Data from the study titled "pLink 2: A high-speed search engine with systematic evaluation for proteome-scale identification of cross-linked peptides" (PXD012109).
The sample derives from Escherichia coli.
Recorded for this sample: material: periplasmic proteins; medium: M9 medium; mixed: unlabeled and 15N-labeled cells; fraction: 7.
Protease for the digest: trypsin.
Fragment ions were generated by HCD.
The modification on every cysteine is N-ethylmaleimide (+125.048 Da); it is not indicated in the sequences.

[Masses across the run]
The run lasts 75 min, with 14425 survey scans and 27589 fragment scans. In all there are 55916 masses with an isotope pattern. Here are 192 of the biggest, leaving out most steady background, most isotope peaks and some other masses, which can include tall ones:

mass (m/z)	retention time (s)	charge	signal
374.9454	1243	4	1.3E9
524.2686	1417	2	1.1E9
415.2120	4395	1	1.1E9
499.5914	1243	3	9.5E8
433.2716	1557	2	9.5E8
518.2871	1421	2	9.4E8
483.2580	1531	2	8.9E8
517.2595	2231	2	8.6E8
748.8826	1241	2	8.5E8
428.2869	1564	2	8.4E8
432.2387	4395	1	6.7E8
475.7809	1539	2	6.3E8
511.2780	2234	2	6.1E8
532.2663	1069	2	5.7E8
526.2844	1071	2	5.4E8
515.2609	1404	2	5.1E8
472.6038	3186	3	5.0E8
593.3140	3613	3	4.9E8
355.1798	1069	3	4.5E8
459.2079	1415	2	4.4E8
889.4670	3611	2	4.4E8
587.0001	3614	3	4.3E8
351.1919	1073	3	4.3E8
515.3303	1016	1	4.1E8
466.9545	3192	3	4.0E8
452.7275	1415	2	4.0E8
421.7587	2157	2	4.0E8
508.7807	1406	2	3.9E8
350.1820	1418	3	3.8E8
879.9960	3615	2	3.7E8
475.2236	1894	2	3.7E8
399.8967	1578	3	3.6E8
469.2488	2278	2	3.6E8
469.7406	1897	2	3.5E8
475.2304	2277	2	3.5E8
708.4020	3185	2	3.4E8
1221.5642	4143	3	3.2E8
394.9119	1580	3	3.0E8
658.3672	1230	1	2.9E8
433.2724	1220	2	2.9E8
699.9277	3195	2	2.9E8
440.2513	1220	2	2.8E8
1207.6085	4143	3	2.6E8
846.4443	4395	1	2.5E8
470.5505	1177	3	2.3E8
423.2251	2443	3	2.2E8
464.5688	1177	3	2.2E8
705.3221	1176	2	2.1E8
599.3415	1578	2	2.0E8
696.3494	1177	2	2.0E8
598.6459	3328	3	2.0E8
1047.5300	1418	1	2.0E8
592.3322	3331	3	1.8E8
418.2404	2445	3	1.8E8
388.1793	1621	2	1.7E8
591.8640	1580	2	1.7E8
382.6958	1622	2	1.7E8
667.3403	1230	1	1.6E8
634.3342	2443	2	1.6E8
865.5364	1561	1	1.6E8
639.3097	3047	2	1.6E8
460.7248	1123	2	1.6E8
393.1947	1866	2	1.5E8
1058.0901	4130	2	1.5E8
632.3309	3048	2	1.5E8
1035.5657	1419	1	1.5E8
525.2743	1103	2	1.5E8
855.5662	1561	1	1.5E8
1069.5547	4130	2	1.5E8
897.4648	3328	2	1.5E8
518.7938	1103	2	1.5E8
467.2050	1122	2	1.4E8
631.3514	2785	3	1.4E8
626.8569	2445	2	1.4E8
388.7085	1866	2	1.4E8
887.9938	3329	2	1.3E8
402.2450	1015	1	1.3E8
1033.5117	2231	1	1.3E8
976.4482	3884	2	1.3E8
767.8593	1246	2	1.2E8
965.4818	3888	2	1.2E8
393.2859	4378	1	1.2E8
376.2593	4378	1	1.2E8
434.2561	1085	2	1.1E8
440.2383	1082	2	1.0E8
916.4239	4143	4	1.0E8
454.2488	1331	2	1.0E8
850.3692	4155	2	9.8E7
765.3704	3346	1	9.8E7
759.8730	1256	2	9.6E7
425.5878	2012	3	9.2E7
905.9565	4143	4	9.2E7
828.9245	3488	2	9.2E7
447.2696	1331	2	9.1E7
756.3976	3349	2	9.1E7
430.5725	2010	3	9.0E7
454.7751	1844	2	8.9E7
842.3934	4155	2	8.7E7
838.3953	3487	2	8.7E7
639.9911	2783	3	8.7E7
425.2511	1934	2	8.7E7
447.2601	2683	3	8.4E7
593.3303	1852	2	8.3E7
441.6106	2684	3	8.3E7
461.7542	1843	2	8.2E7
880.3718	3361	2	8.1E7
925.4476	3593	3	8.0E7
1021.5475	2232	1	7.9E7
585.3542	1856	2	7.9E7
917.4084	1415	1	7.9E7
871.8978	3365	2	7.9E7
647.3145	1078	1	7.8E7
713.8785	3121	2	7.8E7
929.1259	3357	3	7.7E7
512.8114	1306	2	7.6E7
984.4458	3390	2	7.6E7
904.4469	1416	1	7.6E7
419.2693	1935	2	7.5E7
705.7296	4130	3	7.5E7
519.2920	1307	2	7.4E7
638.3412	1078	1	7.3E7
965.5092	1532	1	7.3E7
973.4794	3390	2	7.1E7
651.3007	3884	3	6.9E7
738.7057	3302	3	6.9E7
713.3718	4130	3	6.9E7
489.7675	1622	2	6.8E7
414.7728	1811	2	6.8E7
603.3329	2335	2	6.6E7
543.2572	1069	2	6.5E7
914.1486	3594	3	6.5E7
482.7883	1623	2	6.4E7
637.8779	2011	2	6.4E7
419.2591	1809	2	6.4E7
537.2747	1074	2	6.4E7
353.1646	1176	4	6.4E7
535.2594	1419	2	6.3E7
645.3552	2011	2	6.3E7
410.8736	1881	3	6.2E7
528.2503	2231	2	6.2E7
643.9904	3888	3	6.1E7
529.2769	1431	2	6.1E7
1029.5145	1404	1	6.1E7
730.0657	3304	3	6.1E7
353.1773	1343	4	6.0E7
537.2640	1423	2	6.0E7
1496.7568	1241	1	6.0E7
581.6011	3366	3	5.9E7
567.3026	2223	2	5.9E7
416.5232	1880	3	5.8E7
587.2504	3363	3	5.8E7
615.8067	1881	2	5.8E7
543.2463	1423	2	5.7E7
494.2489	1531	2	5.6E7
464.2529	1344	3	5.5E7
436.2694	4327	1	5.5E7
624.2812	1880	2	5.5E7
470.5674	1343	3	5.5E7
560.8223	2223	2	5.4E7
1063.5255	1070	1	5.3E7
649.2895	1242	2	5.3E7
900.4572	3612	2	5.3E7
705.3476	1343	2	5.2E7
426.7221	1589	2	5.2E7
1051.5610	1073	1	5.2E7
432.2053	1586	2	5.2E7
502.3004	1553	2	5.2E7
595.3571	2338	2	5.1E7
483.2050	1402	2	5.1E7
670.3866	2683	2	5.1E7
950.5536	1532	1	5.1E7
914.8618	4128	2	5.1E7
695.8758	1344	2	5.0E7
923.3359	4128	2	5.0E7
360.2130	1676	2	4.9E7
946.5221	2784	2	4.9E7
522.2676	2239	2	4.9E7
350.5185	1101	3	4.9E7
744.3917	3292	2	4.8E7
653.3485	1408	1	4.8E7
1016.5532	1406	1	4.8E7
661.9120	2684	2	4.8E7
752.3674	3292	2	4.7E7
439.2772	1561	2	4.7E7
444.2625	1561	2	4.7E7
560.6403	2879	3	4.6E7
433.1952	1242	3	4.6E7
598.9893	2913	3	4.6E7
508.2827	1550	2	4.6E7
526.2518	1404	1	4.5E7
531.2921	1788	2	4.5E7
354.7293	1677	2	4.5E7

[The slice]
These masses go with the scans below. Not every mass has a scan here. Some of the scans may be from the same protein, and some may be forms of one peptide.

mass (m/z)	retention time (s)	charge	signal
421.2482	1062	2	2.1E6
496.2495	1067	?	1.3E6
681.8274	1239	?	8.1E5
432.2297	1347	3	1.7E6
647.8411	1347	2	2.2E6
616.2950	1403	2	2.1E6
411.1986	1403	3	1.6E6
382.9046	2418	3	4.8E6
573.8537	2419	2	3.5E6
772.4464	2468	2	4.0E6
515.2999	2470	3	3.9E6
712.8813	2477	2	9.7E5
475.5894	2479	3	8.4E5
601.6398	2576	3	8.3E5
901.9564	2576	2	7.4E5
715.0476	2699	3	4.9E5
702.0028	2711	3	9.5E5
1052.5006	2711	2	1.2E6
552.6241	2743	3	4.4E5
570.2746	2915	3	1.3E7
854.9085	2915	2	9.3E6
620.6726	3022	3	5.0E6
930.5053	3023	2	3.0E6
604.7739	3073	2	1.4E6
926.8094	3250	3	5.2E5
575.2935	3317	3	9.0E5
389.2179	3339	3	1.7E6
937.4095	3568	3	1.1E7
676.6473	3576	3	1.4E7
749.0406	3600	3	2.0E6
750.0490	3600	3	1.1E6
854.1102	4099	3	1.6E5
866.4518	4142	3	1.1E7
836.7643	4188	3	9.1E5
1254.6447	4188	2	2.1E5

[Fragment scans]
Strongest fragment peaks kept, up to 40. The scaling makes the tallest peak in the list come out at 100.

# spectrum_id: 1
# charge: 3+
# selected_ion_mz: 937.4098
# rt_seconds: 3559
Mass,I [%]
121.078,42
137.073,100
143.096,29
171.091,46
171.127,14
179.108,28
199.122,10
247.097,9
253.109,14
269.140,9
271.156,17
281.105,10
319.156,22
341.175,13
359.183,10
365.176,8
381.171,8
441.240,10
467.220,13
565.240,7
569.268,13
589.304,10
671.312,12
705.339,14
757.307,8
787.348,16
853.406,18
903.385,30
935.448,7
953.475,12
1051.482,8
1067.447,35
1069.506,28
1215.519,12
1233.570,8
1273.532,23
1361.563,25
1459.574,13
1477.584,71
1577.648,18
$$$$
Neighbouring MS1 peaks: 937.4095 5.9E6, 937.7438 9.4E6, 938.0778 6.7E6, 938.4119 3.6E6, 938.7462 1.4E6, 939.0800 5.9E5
Assignments: no ion series assigned
Sequence: unidentified

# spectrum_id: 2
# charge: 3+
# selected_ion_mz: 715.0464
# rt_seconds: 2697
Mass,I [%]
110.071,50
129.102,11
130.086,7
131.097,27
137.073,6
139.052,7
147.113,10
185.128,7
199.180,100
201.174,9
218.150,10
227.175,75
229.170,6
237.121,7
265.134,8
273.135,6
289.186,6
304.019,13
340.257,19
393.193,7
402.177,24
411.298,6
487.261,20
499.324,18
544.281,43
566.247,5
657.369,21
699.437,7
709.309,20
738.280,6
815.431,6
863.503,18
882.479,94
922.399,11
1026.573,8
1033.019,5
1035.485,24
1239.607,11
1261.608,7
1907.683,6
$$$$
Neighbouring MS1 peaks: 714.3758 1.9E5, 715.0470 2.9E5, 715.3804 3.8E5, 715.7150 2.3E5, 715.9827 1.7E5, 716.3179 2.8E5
Assignments:
m/z 110.071: immonium H
m/z 185.128: internal IA
m/z 199.180: a2
m/z 227.175: b2
m/z 340.257: b3
m/z 411.298: b4
m/z 487.261: y5
m/z 544.281: y6
m/z 657.369: y7
m/z 882.479: y10
m/z 1239.607: y14
Sequence: IIIAIDAGHGGQDPGAIGPGGTR
P(correct): 0.90
Could also be: -
Protein: N-acetylmuramoyl-L-alanine amidase AmiB (amiB, P26365)

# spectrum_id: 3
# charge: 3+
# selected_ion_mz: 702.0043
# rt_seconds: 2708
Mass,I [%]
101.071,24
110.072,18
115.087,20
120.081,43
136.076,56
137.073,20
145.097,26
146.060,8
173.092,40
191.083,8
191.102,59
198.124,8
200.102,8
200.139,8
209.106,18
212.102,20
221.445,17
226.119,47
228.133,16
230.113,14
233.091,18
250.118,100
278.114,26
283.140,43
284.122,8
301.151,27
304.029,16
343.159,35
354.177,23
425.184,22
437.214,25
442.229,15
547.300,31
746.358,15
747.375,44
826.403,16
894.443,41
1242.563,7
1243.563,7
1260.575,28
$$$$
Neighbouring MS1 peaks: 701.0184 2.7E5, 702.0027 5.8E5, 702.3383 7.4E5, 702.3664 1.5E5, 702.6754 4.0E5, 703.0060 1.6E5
Assignments:
m/z 101.071: immonium Q
m/z 110.072: immonium H
m/z 120.081: immonium F
m/z 136.076: immonium Y
m/z 173.092: y2-H2O
m/z 191.102: y2
m/z 198.124: internal PQ-CO
m/z 200.102: internal AQ
m/z 212.102: internal QT-H2O
m/z 226.119: internal PQ
m/z 230.113: internal QT
m/z 250.118: a2
m/z 278.114: b2
m/z 283.140: internal PQG
m/z 301.151: y3-H2O
m/z 354.177: internal APQG
m/z 425.184: b3
m/z 746.358: b6
m/z 747.375: y8
m/z 826.403: b7-NH3
m/z 1242.563: b11-H2O
m/z 1243.563: b11-NH3
m/z 1260.575: b11
Sequence: NYFLAHPMQSAPQGATAQTA
P(correct): 0.90
Could also be: -
Protein: N-acetylmuramoyl-L-alanine amidase AmiB (amiB, P26365)

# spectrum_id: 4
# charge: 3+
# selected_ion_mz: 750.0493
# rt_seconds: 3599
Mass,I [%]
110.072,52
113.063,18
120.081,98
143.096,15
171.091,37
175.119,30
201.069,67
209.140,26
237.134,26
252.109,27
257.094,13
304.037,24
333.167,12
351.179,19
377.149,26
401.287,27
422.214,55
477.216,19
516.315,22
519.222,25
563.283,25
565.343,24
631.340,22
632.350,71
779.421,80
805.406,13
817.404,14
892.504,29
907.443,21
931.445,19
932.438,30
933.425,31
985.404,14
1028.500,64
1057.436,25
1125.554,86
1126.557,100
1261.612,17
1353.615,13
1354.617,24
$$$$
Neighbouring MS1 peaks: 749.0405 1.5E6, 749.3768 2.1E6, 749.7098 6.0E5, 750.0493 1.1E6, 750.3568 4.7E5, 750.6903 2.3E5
Assignments:
m/z 110.072: immonium H
m/z 120.081: immonium F
m/z 175.119: y1
m/z 252.109: b2
m/z 333.167: b3-H2O
m/z 351.179: b3
m/z 401.287: y3
m/z 422.214: b4
m/z 516.315: y4
m/z 563.283: y10^2
m/z 631.340: y5
m/z 632.350: b6
m/z 779.421: b7
m/z 817.404: y7
m/z 892.504: b8
m/z 931.445: y8
m/z 1028.500: y9
m/z 1125.554: y10
m/z 1126.557: y10 isotope
m/z 1353.615: y11
m/z 1354.617: y11 isotope
Sequence: HNVAPIFICPPNADDDLLR with an M+3 precursor
P(correct): 0.90
Could also be: -
Protein: Tryptophan synthase alpha chain (trpA, Q8X7B5)

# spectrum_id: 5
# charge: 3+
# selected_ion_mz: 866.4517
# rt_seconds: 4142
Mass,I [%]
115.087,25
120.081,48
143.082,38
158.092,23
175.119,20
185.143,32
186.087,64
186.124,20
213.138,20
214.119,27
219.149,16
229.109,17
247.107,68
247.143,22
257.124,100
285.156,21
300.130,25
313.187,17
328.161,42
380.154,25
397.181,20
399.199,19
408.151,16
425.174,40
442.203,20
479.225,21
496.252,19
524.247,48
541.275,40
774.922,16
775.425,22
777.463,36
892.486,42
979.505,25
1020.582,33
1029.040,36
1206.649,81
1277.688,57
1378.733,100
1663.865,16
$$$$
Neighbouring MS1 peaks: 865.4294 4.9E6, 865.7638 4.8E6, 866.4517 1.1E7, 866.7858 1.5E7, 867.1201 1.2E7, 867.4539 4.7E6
Assignments:
m/z 115.087: a2
m/z 120.081: immonium F
m/z 143.082: b2
m/z 158.092: y1-NH3
m/z 175.119: y1
m/z 186.087: internal AN
m/z 186.124: internal NV-CO
m/z 214.119: internal NV
m/z 219.149: internal VF-CO
m/z 247.143: internal VF
m/z 257.124: b3
m/z 285.156: internal ANV
m/z 300.130: internal NAN
m/z 313.187: internal NVV
m/z 328.161: b4
m/z 399.199: internal NANV
m/z 425.174: b5-NH3
m/z 442.203: b5
m/z 524.247: b6-NH3
m/z 541.275: b6
m/z 774.922: y15^2
m/z 775.425: y15^2 isotope
m/z 777.463: y7
m/z 892.486: y8
m/z 979.505: y18^2
m/z 1020.582: y9
m/z 1029.040: y19^2
m/z 1206.649: y11
m/z 1277.688: y12
m/z 1378.733: y13
m/z 1663.865: y16
Sequence: AANANVVFFDGITAGEKDFSALIAR
P(correct): 0.99
Could also be: -
Protein: Leucine-specific-binding protein (livK, P04816)

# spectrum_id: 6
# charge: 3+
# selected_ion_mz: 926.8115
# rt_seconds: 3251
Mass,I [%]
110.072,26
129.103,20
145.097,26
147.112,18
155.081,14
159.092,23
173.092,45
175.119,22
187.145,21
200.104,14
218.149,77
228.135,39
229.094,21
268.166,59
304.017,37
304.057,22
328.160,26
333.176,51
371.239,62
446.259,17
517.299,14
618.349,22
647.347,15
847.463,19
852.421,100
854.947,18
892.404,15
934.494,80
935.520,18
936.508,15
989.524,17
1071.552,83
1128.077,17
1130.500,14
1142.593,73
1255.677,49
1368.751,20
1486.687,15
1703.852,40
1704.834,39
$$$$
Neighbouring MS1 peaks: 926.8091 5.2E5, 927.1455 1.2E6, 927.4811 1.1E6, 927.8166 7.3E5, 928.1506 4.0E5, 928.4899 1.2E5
Assignments: no ion series assigned
Sequence: not identified

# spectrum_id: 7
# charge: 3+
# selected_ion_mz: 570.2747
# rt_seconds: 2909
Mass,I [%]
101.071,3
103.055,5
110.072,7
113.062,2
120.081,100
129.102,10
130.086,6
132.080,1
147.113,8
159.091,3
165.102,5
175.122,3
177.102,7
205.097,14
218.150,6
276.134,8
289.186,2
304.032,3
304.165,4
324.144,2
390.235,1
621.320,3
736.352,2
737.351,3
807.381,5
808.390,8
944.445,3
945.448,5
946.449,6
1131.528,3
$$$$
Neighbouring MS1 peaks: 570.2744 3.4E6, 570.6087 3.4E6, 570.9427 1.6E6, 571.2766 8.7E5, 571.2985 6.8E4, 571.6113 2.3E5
Assignments:
m/z 101.071: immonium Q
m/z 110.072: immonium H
m/z 120.081: immonium F
m/z 129.102: y1-H2O
m/z 130.086: y1-NH3
m/z 147.113: y1
m/z 159.091: immonium W
m/z 177.102: a2
m/z 205.097: b2
m/z 218.150: y2
m/z 276.134: internal FQ
m/z 289.186: y3
m/z 304.165: b3
m/z 324.144: internal WH
m/z 390.235: y4
m/z 621.320: y7
m/z 736.352: y8
m/z 807.381: y9
m/z 944.445: y10
Sequence: FGVFQWHADGSSTAAK
P(correct): 0.99
Could also be: -
Protein: Leucine-specific-binding protein (livK, P04816)

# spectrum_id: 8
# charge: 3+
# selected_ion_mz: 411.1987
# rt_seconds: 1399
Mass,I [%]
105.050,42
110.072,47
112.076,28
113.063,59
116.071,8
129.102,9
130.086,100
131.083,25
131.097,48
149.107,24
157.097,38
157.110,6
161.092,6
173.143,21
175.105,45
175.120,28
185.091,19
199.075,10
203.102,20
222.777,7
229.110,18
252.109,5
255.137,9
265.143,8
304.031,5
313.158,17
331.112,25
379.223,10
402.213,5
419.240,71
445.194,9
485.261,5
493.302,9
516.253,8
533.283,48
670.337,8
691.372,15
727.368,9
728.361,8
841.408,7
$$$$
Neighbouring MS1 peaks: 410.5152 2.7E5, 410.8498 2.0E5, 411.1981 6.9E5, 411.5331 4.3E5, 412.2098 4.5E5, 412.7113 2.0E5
Assignments:
m/z 110.072: immonium H
m/z 157.110: y1-H2O
m/z 175.105: a2
m/z 175.120: y1
m/z 185.091: b2-H2O
m/z 203.102: b2
m/z 402.213: y3-NH3
m/z 419.240: y3
m/z 516.253: y4-NH3
m/z 533.283: y4
m/z 670.337: y5
m/z 727.368: y6
m/z 841.408: y7
Sequence: TTTSNGHNPFR
P(correct): 0.99
Could also be: -
Protein: Outer membrane protein TolC (tolC, P02930)

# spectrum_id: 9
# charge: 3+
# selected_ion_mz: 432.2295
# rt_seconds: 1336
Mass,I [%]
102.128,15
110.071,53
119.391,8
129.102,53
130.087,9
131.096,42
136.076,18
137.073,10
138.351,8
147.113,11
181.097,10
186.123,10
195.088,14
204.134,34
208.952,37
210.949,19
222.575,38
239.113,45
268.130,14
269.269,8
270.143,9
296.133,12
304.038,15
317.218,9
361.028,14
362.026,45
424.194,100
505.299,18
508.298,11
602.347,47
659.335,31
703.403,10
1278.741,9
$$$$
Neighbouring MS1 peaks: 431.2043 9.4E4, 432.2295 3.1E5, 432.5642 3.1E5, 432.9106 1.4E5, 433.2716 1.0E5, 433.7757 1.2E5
Assignments:
m/z 110.071: immonium H
m/z 129.102: y1-H2O
m/z 130.087: y1-NH3
m/z 147.113: y1
m/z 186.123: y2-H2O
m/z 195.088: internal HG
m/z 204.134: y2
m/z 239.113: b2
m/z 270.143: internal PAT
m/z 296.133: b3
m/z 317.218: y3
m/z 424.194: b4
m/z 505.299: y5
m/z 602.347: y6
m/z 703.403: y7
Sequence: THGQPATPSTIGK
P(correct): 0.99
Could also be: -
Protein: Adenylosuccinate lyase (purB, P0AB89)

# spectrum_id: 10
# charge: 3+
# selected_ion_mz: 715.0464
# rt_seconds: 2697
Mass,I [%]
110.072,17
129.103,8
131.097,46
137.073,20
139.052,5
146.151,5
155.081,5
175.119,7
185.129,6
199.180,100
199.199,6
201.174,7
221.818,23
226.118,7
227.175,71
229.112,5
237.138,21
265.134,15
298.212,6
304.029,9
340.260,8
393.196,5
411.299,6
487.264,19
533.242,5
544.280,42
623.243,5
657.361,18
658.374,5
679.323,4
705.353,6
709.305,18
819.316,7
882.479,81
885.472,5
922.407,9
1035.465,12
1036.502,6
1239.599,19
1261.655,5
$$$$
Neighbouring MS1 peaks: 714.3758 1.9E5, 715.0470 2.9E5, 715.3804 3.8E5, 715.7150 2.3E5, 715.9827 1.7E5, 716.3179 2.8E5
Same precursor as scan 2 and at about the same time. The peaks in common include that scan's b2, b3, b4, y5, y6, y7, y10 and y14.
Assignments:
m/z 110.072: immonium H
m/z 155.081: internal PG
m/z 175.119: y1
m/z 185.129: internal IA
m/z 199.180: a2
m/z 226.118: internal PGA
m/z 227.175: b2
m/z 298.212: internal IIA
m/z 340.260: b3
m/z 411.299: b4
m/z 487.264: y5
m/z 544.280: y6
m/z 657.361: y7
m/z 882.479: y10
m/z 1239.599: y14
m/z 1261.655: b13
Sequence: IIIAIDAGHGGQDPGAIGPGGTR
P(correct): 0.90
Could also be: -
Protein: N-acetylmuramoyl-L-alanine amidase AmiB (amiB, P26365)

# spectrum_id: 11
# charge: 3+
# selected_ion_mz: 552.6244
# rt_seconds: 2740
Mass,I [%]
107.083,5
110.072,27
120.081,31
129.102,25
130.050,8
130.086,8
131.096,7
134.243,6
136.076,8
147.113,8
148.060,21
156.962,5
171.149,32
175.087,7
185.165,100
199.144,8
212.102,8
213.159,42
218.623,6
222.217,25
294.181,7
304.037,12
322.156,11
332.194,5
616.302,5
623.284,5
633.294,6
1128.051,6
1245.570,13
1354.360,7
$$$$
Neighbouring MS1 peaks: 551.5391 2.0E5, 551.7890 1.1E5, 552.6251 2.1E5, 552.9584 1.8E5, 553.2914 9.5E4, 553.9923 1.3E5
Assignments:
m/z 110.072: immonium H
m/z 129.102: y1-H2O
m/z 130.086: y1-NH3
m/z 136.076: immonium Y
m/z 147.113: y1
m/z 171.149: internal VV-CO
m/z 185.165: a2
m/z 199.144: internal VV
m/z 212.102: internal PN
m/z 213.159: b2
m/z 332.194: y3
m/z 623.284: y10^2
m/z 633.294: y5
m/z 1245.570: y10
Sequence: LVVVPNTHYWDNAK
P(correct): 0.90
Could also be: -
Protein: Periplasmic murein peptide-binding protein MppA (mppA, P77348)

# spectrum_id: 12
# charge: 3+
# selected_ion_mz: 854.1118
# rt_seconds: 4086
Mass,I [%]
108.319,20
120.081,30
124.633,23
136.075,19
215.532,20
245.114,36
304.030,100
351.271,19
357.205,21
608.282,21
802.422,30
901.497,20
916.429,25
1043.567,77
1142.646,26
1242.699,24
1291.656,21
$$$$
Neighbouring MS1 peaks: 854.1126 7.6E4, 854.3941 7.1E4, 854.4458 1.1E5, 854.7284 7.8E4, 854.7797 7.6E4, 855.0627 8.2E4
Assignments:
m/z 120.081: immonium F
m/z 136.075: immonium Y
m/z 608.282: b5
m/z 802.422: y7
m/z 901.497: y8
m/z 916.429: b8
m/z 1043.567: y10
m/z 1142.646: y11
Sequence: RNYSSPPNFGAQVVAAVLNDEALK
P(correct): 0.90
Could also be: -
Protein: Aromatic-amino-acid aminotransferase (tyrB, P04693)

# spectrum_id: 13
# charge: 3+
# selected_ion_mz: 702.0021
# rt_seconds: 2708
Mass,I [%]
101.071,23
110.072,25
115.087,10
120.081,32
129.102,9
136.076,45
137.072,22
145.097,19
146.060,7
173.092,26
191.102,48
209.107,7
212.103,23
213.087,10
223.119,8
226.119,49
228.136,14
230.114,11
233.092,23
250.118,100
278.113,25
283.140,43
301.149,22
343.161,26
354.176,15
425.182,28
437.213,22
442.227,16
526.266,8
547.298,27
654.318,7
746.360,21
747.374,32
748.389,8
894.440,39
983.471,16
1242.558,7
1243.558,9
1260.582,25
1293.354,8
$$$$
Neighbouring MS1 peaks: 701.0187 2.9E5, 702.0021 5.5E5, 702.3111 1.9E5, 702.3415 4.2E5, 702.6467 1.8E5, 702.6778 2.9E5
Same precursor as scan 3 and at about the same time. Shared peaks include that scan's b2, b3, b6, b11 and y2.
Assignments:
m/z 101.071: immonium Q
m/z 110.072: immonium H
m/z 120.081: immonium F
m/z 136.076: immonium Y
m/z 173.092: y2-H2O
m/z 191.102: y2
m/z 212.103: internal QT-H2O
m/z 226.119: internal PQ
m/z 230.114: internal QT
m/z 250.118: a2
m/z 278.113: b2
m/z 283.140: internal PQG
m/z 301.149: y3-H2O
m/z 354.176: internal APQG
m/z 425.182: b3
m/z 746.360: b6
m/z 1243.558: b11-NH3
m/z 1260.582: b11
Sequence: NYFLAHPMQSAPQGATAQTA
P(correct): 0.90
Could also be: -
Protein: N-acetylmuramoyl-L-alanine amidase AmiB (amiB, P26365)

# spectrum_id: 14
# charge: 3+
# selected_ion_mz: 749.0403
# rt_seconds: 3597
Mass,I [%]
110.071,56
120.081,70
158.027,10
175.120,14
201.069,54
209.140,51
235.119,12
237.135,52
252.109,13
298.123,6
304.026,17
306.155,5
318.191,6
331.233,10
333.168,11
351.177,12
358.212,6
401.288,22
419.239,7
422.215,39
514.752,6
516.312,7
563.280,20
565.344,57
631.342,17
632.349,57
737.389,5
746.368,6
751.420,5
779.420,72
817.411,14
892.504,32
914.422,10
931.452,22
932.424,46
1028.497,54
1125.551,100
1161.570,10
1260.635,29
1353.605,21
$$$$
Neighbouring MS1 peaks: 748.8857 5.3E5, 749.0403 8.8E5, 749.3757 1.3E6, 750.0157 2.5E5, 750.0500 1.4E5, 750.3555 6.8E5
Assignments:
m/z 110.071: immonium H
m/z 120.081: immonium F
m/z 175.120: y1
m/z 252.109: b2
m/z 333.168: b3-H2O
m/z 351.177: b3
m/z 358.212: internal PIF
m/z 401.288: y3
m/z 422.215: b4
m/z 514.752: y9^2
m/z 516.312: y4
m/z 563.280: y10^2
m/z 631.342: y5
m/z 632.349: b6
m/z 746.368: y6
m/z 751.420: a7
m/z 779.420: b7
m/z 817.411: y7
m/z 892.504: b8
m/z 914.422: y8-NH3
m/z 931.452: y8
m/z 1028.497: y9
m/z 1125.551: y10
m/z 1353.605: y11
Sequence: HNVAPIFICPPNADDDLLR
P(correct): 0.99
Could also be: -
Protein: Tryptophan synthase alpha chain (trpA, Q8X7B5)

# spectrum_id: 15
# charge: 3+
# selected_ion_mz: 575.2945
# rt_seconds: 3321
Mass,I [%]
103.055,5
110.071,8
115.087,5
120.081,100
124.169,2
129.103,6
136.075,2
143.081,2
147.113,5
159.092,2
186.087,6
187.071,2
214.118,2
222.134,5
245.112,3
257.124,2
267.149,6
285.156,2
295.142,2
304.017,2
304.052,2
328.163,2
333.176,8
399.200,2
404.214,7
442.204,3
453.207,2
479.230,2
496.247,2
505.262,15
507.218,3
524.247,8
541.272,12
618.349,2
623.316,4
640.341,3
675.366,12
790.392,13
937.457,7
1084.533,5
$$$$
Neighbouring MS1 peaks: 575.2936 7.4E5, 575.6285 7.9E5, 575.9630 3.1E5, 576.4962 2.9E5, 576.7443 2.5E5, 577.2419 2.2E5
Compared with scan 5, this peptide measures about 873.47 Da lighter. The peaks in common include that scan's b2, b3, b4, b5 and b6. Moved by the same mass: scan 5's y9 to 147.113 (y1 here), y11 to 333.176 (y3 here), y12 to 404.214 (y4 here), y13 to 505.262 (y5 here), y16 to 790.392 (y8 here).
Assignments:
m/z 115.087: a2
m/z 120.081: immonium F
m/z 129.103: y1-H2O
m/z 143.081: b2
m/z 147.113: y1
m/z 186.087: internal AN
m/z 187.071: internal GE
m/z 214.118: internal NV
m/z 257.124: b3
m/z 267.149: internal FF-CO
m/z 285.156: internal ANV
m/z 295.142: internal FF
m/z 328.163: b4
m/z 333.176: y3
m/z 399.200: internal NANV
m/z 404.214: y4
m/z 442.204: b5
m/z 505.262: y5
m/z 524.247: b6-NH3
m/z 541.272: b6
m/z 618.349: y6
m/z 623.316: b7-NH3
m/z 640.341: b7
m/z 675.366: y7
m/z 790.392: y8
m/z 937.457: y9
m/z 1084.533: y10
Sequence: AANANVVFFDGITAGEK
P(correct): 0.99
Could also be: -
Protein: Leucine-specific-binding protein (livK, P04816)

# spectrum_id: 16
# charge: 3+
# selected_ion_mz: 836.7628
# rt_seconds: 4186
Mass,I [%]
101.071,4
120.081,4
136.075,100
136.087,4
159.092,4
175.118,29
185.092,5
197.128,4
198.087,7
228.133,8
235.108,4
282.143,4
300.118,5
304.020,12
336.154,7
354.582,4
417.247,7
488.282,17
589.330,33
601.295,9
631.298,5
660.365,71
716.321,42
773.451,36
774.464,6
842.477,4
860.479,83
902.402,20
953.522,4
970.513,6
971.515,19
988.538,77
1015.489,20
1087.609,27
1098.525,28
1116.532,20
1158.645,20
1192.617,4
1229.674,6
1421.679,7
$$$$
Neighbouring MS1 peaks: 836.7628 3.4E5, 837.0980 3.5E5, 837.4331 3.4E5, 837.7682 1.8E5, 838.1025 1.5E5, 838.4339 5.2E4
Assignments:
m/z 101.071: immonium Q
m/z 136.075: immonium Y
m/z 159.092: immonium W
m/z 175.118: y1
m/z 185.092: a2
m/z 228.133: internal VQ
m/z 235.108: internal YA
m/z 300.118: b3
m/z 336.154: internal TYA
m/z 417.247: y3
m/z 488.282: y4
m/z 589.330: y5
m/z 601.295: internal PSGPYV
m/z 660.365: y6
m/z 716.321: b7
m/z 773.451: y7
m/z 842.477: y8-H2O
m/z 860.479: y8
m/z 902.402: b8
m/z 971.515: y9-NH3
m/z 988.538: y9
m/z 1015.489: b9
m/z 1087.609: y10
m/z 1098.525: b10-H2O
m/z 1116.532: b10
m/z 1158.645: y11
m/z 1229.674: y12
m/z 1421.679: b13
Sequence: DPSGPYVWITYAAVQSLATALER
P(correct): 0.99
Could also be: -
Protein: Leucine-specific-binding protein (livK, P04816)

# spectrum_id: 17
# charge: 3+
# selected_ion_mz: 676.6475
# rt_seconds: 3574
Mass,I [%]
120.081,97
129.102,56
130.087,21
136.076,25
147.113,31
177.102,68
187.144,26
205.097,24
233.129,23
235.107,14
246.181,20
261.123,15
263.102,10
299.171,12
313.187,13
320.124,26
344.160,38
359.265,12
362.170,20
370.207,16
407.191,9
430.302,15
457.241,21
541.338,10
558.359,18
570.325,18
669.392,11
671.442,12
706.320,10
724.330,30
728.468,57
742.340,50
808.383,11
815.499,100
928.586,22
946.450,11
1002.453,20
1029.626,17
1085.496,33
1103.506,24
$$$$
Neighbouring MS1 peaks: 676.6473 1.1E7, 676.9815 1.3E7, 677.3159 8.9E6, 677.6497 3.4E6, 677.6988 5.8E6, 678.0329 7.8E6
Assignments:
m/z 120.081: immonium F
m/z 129.102: y1-H2O
m/z 130.087: y1-NH3
m/z 147.113: y1
m/z 177.102: a2
m/z 205.097: b2
m/z 320.124: b3
Sequence: GFDFGVFQWHADGSSTAAK
P(correct): 0.60
Could also be: -
Protein: Leucine-specific-binding protein (livK, P04816), if the peptide is right

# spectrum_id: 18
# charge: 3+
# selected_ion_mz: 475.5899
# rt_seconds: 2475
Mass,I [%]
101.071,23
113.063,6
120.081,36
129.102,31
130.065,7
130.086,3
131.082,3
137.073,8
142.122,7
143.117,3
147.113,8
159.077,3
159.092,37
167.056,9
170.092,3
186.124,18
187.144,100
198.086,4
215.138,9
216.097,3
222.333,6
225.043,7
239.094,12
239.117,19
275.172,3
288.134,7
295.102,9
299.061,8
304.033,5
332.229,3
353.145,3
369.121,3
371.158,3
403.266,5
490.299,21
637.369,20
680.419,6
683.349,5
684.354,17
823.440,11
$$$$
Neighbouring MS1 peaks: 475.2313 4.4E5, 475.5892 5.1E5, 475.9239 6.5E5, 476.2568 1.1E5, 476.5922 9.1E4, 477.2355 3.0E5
Assignments:
m/z 101.071: immonium Q
m/z 120.081: immonium F
m/z 129.102: y1-H2O
m/z 130.086: y1-NH3
m/z 131.082: internal SA-CO
m/z 147.113: y1
m/z 159.077: internal SA
m/z 159.092: immonium W
m/z 186.124: internal GK
m/z 187.144: a2
m/z 198.086: internal QS-H2O
m/z 215.138: b2
m/z 216.097: internal QS
m/z 288.134: internal TW
m/z 332.229: y3
m/z 403.266: y4
m/z 490.299: y5
m/z 637.369: y6
m/z 823.440: y7
Sequence: TIQSATWFSAGKK
P(correct): 0.99
Could also be: -
Protein: Lipopolysaccharide core heptose(II)-phosphate phosphatase (ais, Q8XDZ8)

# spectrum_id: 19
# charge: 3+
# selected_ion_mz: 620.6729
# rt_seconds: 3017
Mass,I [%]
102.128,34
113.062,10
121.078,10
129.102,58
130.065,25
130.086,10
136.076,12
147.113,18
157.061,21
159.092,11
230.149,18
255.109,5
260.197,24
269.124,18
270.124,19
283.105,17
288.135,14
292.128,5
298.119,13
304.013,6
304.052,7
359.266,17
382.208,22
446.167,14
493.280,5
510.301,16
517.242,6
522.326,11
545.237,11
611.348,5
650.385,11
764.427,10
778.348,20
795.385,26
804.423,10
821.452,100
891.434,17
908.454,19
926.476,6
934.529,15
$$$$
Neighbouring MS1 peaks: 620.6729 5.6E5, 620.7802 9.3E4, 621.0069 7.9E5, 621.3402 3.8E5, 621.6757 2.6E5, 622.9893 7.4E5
Assignments:
m/z 129.102: y1-H2O
m/z 130.086: y1-NH3
m/z 136.076: immonium Y
m/z 147.113: y1
m/z 159.092: immonium W
m/z 230.149: internal TK
m/z 260.197: y2
m/z 269.124: internal PGN
m/z 288.135: a2
m/z 292.128: internal GAY
m/z 298.119: b2-H2O
m/z 359.266: y3
m/z 382.208: internal PGNL
m/z 522.326: y4
m/z 650.385: y6
m/z 764.427: y7
m/z 795.385: b7-H2O
m/z 804.423: y8-NH3
m/z 821.452: y8
m/z 908.454: b8-H2O
m/z 926.476: b8
m/z 934.529: y9
Sequence: EWTKPGNLIGNGAYVLK
P(correct): 0.99
Could also be: -
Protein: Periplasmic murein peptide-binding protein MppA (mppA, P77348)

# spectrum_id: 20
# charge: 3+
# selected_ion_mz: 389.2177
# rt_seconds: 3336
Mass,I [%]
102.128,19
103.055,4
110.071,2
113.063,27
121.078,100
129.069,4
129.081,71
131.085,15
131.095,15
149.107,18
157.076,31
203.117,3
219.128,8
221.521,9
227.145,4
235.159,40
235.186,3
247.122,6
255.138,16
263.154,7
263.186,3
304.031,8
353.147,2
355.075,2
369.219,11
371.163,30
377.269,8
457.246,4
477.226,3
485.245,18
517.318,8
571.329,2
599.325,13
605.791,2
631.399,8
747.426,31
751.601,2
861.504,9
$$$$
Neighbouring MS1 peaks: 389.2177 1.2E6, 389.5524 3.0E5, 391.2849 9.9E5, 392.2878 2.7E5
Assignments:
m/z 369.219: b4
m/z 571.329: y4
Sequence: GLTPPELWPR
P(correct): 0.30
Could also be: -
Protein: Multifunctional CCA protein (cca, Q8XBL4), if the peptide is right

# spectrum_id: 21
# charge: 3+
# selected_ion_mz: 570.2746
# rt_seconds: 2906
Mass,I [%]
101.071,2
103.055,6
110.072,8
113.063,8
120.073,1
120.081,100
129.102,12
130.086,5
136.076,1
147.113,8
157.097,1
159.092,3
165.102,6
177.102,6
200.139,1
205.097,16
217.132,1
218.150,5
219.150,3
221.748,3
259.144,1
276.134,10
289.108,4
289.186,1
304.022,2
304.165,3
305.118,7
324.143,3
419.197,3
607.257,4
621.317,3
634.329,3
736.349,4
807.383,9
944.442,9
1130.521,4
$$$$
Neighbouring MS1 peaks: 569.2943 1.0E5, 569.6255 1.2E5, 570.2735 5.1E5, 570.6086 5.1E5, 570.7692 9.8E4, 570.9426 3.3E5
The same precursor as scan 7 and at about the same time. Recurring here: that scan's b3, y1, y2, y3, y7, y8, y9 and y10.
Assignments:
m/z 101.071: immonium Q
m/z 110.072: immonium H
m/z 120.081: immonium F
m/z 129.102: y1-H2O
m/z 130.086: y1-NH3
m/z 147.113: y1
m/z 157.097: internal GV
m/z 159.092: immonium W
m/z 177.102: a2
m/z 200.139: y2-H2O
m/z 205.097: b2
m/z 218.150: y2
m/z 276.134: internal FQ
m/z 289.186: y3
m/z 304.165: b3
m/z 324.143: internal WH
m/z 621.317: y7
m/z 736.349: y8
m/z 807.383: y9
m/z 944.442: y10
m/z 1130.521: y11
Sequence: FGVFQWHADGSSTAAK
P(correct): 0.99
Could also be: -
Protein: Leucine-specific-binding protein (livK, P04816)

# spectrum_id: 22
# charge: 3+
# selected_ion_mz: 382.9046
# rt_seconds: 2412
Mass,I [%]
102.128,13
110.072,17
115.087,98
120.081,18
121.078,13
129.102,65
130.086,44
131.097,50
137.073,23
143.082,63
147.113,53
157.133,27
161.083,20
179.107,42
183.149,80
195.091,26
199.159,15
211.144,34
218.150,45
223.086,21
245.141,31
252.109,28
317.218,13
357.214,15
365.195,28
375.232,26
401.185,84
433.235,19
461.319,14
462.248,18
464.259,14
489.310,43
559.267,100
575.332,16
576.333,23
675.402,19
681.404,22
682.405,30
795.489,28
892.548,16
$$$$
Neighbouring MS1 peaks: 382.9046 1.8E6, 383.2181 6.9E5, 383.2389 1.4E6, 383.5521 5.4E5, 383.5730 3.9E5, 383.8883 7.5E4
Assignments:
m/z 110.072: immonium H
m/z 115.087: a2
m/z 129.102: y1-H2O
m/z 130.086: y1-NH3
m/z 143.082: b2
m/z 147.113: y1
m/z 218.150: y2
m/z 317.218: y3
m/z 365.195: internal LNH
m/z 462.248: internal PLNH
m/z 464.259: internal NHLV
m/z 575.332: internal PLNHL
m/z 681.404: y6
Sequence: AALPLNHLVAK
P(correct): 0.99
Could also be: -
Protein: Tryptophan synthase alpha chain (trpA, Q8X7B5)

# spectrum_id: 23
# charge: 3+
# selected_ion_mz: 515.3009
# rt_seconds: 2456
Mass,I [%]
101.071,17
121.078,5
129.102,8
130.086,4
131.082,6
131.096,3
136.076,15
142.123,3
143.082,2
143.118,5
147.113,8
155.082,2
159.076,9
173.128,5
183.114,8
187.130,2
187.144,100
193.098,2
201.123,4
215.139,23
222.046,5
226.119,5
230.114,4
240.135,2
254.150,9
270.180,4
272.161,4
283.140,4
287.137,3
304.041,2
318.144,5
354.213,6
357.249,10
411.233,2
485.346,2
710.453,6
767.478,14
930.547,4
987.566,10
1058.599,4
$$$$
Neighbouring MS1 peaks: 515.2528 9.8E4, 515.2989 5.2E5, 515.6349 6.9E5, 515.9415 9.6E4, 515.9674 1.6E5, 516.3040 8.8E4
Assignments:
m/z 101.071: immonium Q
m/z 129.102: y1-H2O
m/z 130.086: y1-NH3
m/z 131.082: internal SA-CO
m/z 136.076: immonium Y
m/z 143.082: internal AA
m/z 147.113: y1
m/z 155.082: internal GP
m/z 159.076: internal SA
m/z 173.128: internal LS-CO
m/z 183.114: internal LS-H2O
m/z 187.144: a2
m/z 201.123: internal LS
m/z 215.139: b2
m/z 226.119: internal PQ
m/z 230.114: internal SAA
m/z 254.150: internal LSA-H2O
m/z 272.161: internal LSA
m/z 283.140: internal GPQ
m/z 287.137: internal SAAG
m/z 318.144: internal YGP
m/z 354.213: internal PQK
m/z 357.249: y3
m/z 411.233: internal GPQK
m/z 485.346: y4
m/z 710.453: y6
m/z 767.478: y7
m/z 930.547: y8
m/z 987.566: y9
m/z 1058.599: y10
Sequence: TLLSAAGYGPQKPLK
P(correct): 0.99
Could also be: -
Protein: Periplasmic murein peptide-binding protein MppA (mppA, P77348)

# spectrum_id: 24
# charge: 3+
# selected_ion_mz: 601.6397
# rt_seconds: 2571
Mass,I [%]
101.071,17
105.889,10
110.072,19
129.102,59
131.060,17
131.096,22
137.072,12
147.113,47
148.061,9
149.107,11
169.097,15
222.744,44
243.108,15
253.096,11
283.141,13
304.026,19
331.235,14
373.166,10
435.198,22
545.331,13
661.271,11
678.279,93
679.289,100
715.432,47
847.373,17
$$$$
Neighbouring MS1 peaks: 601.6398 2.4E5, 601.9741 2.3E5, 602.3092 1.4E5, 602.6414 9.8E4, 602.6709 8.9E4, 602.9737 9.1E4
Assignments:
m/z 101.071: immonium Q
m/z 129.102: y1-H2O
m/z 147.113: y1
m/z 283.141: internal PAN
m/z 331.235: y3
m/z 435.198: b3
m/z 545.331: y5
m/z 661.271: b5-NH3
m/z 678.279: b5
m/z 715.432: y7
Sequence: RYDQDPANQGIVDALK
P(correct): 0.90
Could also be: -
Protein: Leucine-specific-binding protein (livK, P04816)

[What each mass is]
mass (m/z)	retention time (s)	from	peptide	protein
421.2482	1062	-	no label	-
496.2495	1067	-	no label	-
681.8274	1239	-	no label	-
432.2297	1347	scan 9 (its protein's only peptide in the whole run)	THGQPATPSTIGK	purB (rests on one peptide)
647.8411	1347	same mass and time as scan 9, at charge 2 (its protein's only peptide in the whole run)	THGQPATPSTIGK	purB (rests on one peptide)
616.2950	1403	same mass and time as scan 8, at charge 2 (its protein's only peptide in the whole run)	TTTSNGHNPFR	tolC (rests on one peptide)
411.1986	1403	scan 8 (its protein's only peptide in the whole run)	TTTSNGHNPFR	tolC (rests on one peptide)
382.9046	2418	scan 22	AALPLNHLVAK	trpA
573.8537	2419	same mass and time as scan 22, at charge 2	AALPLNHLVAK	trpA
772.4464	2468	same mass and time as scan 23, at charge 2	TLLSAAGYGPQKPLK	mppA
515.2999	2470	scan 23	TLLSAAGYGPQKPLK	mppA
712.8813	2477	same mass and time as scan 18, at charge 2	TIQSATWFSAGKK	ais
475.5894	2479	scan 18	TIQSATWFSAGKK	ais
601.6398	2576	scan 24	RYDQDPANQGIVDALK	livK
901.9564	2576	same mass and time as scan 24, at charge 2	RYDQDPANQGIVDALK	livK
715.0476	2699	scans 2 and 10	IIIAIDAGHGGQDPGAIGPGGTR	amiB
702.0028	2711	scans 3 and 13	NYFLAHPMQSAPQGATAQTA	amiB
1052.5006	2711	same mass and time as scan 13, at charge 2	NYFLAHPMQSAPQGATAQTA	amiB
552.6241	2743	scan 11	LVVVPNTHYWDNAK	mppA
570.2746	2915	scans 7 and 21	FGVFQWHADGSSTAAK	livK
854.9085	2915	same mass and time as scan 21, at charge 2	FGVFQWHADGSSTAAK	livK
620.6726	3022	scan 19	EWTKPGNLIGNGAYVLK	mppA
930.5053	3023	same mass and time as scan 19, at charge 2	EWTKPGNLIGNGAYVLK	mppA
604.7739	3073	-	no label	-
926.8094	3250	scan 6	no label	-
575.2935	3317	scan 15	AANANVVFFDGITAGEK	livK
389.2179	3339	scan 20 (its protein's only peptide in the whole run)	GLTPPELWPR (only a guess)	cca, if the peptide is right (rests on one peptide)
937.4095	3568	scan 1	no label	-
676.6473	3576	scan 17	GFDFGVFQWHADGSSTAAK (uncertain)	livK, if the peptide is right
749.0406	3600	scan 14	HNVAPIFICPPNADDDLLR	trpA
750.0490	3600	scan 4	HNVAPIFICPPNADDDLLR with an M+3 precursor	trpA
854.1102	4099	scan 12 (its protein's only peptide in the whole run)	RNYSSPPNFGAQVVAAVLNDEALK	tyrB (rests on one peptide)
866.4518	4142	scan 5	AANANVVFFDGITAGEKDFSALIAR	livK
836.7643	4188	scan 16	DPSGPYVWITYAAVQSLATALER	livK
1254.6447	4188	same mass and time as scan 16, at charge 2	DPSGPYVWITYAAVQSLATALER	livK

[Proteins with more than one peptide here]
- Scans 2, 3, 10 and 13: 2 peptides of N-acetylmuramoyl-L-alanine amidase AmiB (amiB, P26365). These scans cover residues 192-214 and 414-433 of its 445 residues.
- Scans 4, 14 and 22: 2 peptides of Tryptophan synthase alpha chain (trpA, Q8X7B5). These scans cover residues 146-164 and 189-199 of its 268 residues.
- Scans 5, 7, 15, 16, 21 and 24: 5 peptides of Leucine-specific-binding protein (livK, P04816). These scans cover residues 187-211, 274-289, 294-316 and 354-369 of its 369 residues. Scan 17 may belong here too.
- Scans 11, 19 and 23: 3 peptides of Periplasmic murein peptide-binding protein MppA (mppA, P77348). These scans cover residues 199-215, 223-236 and 366-380 of its 537 residues.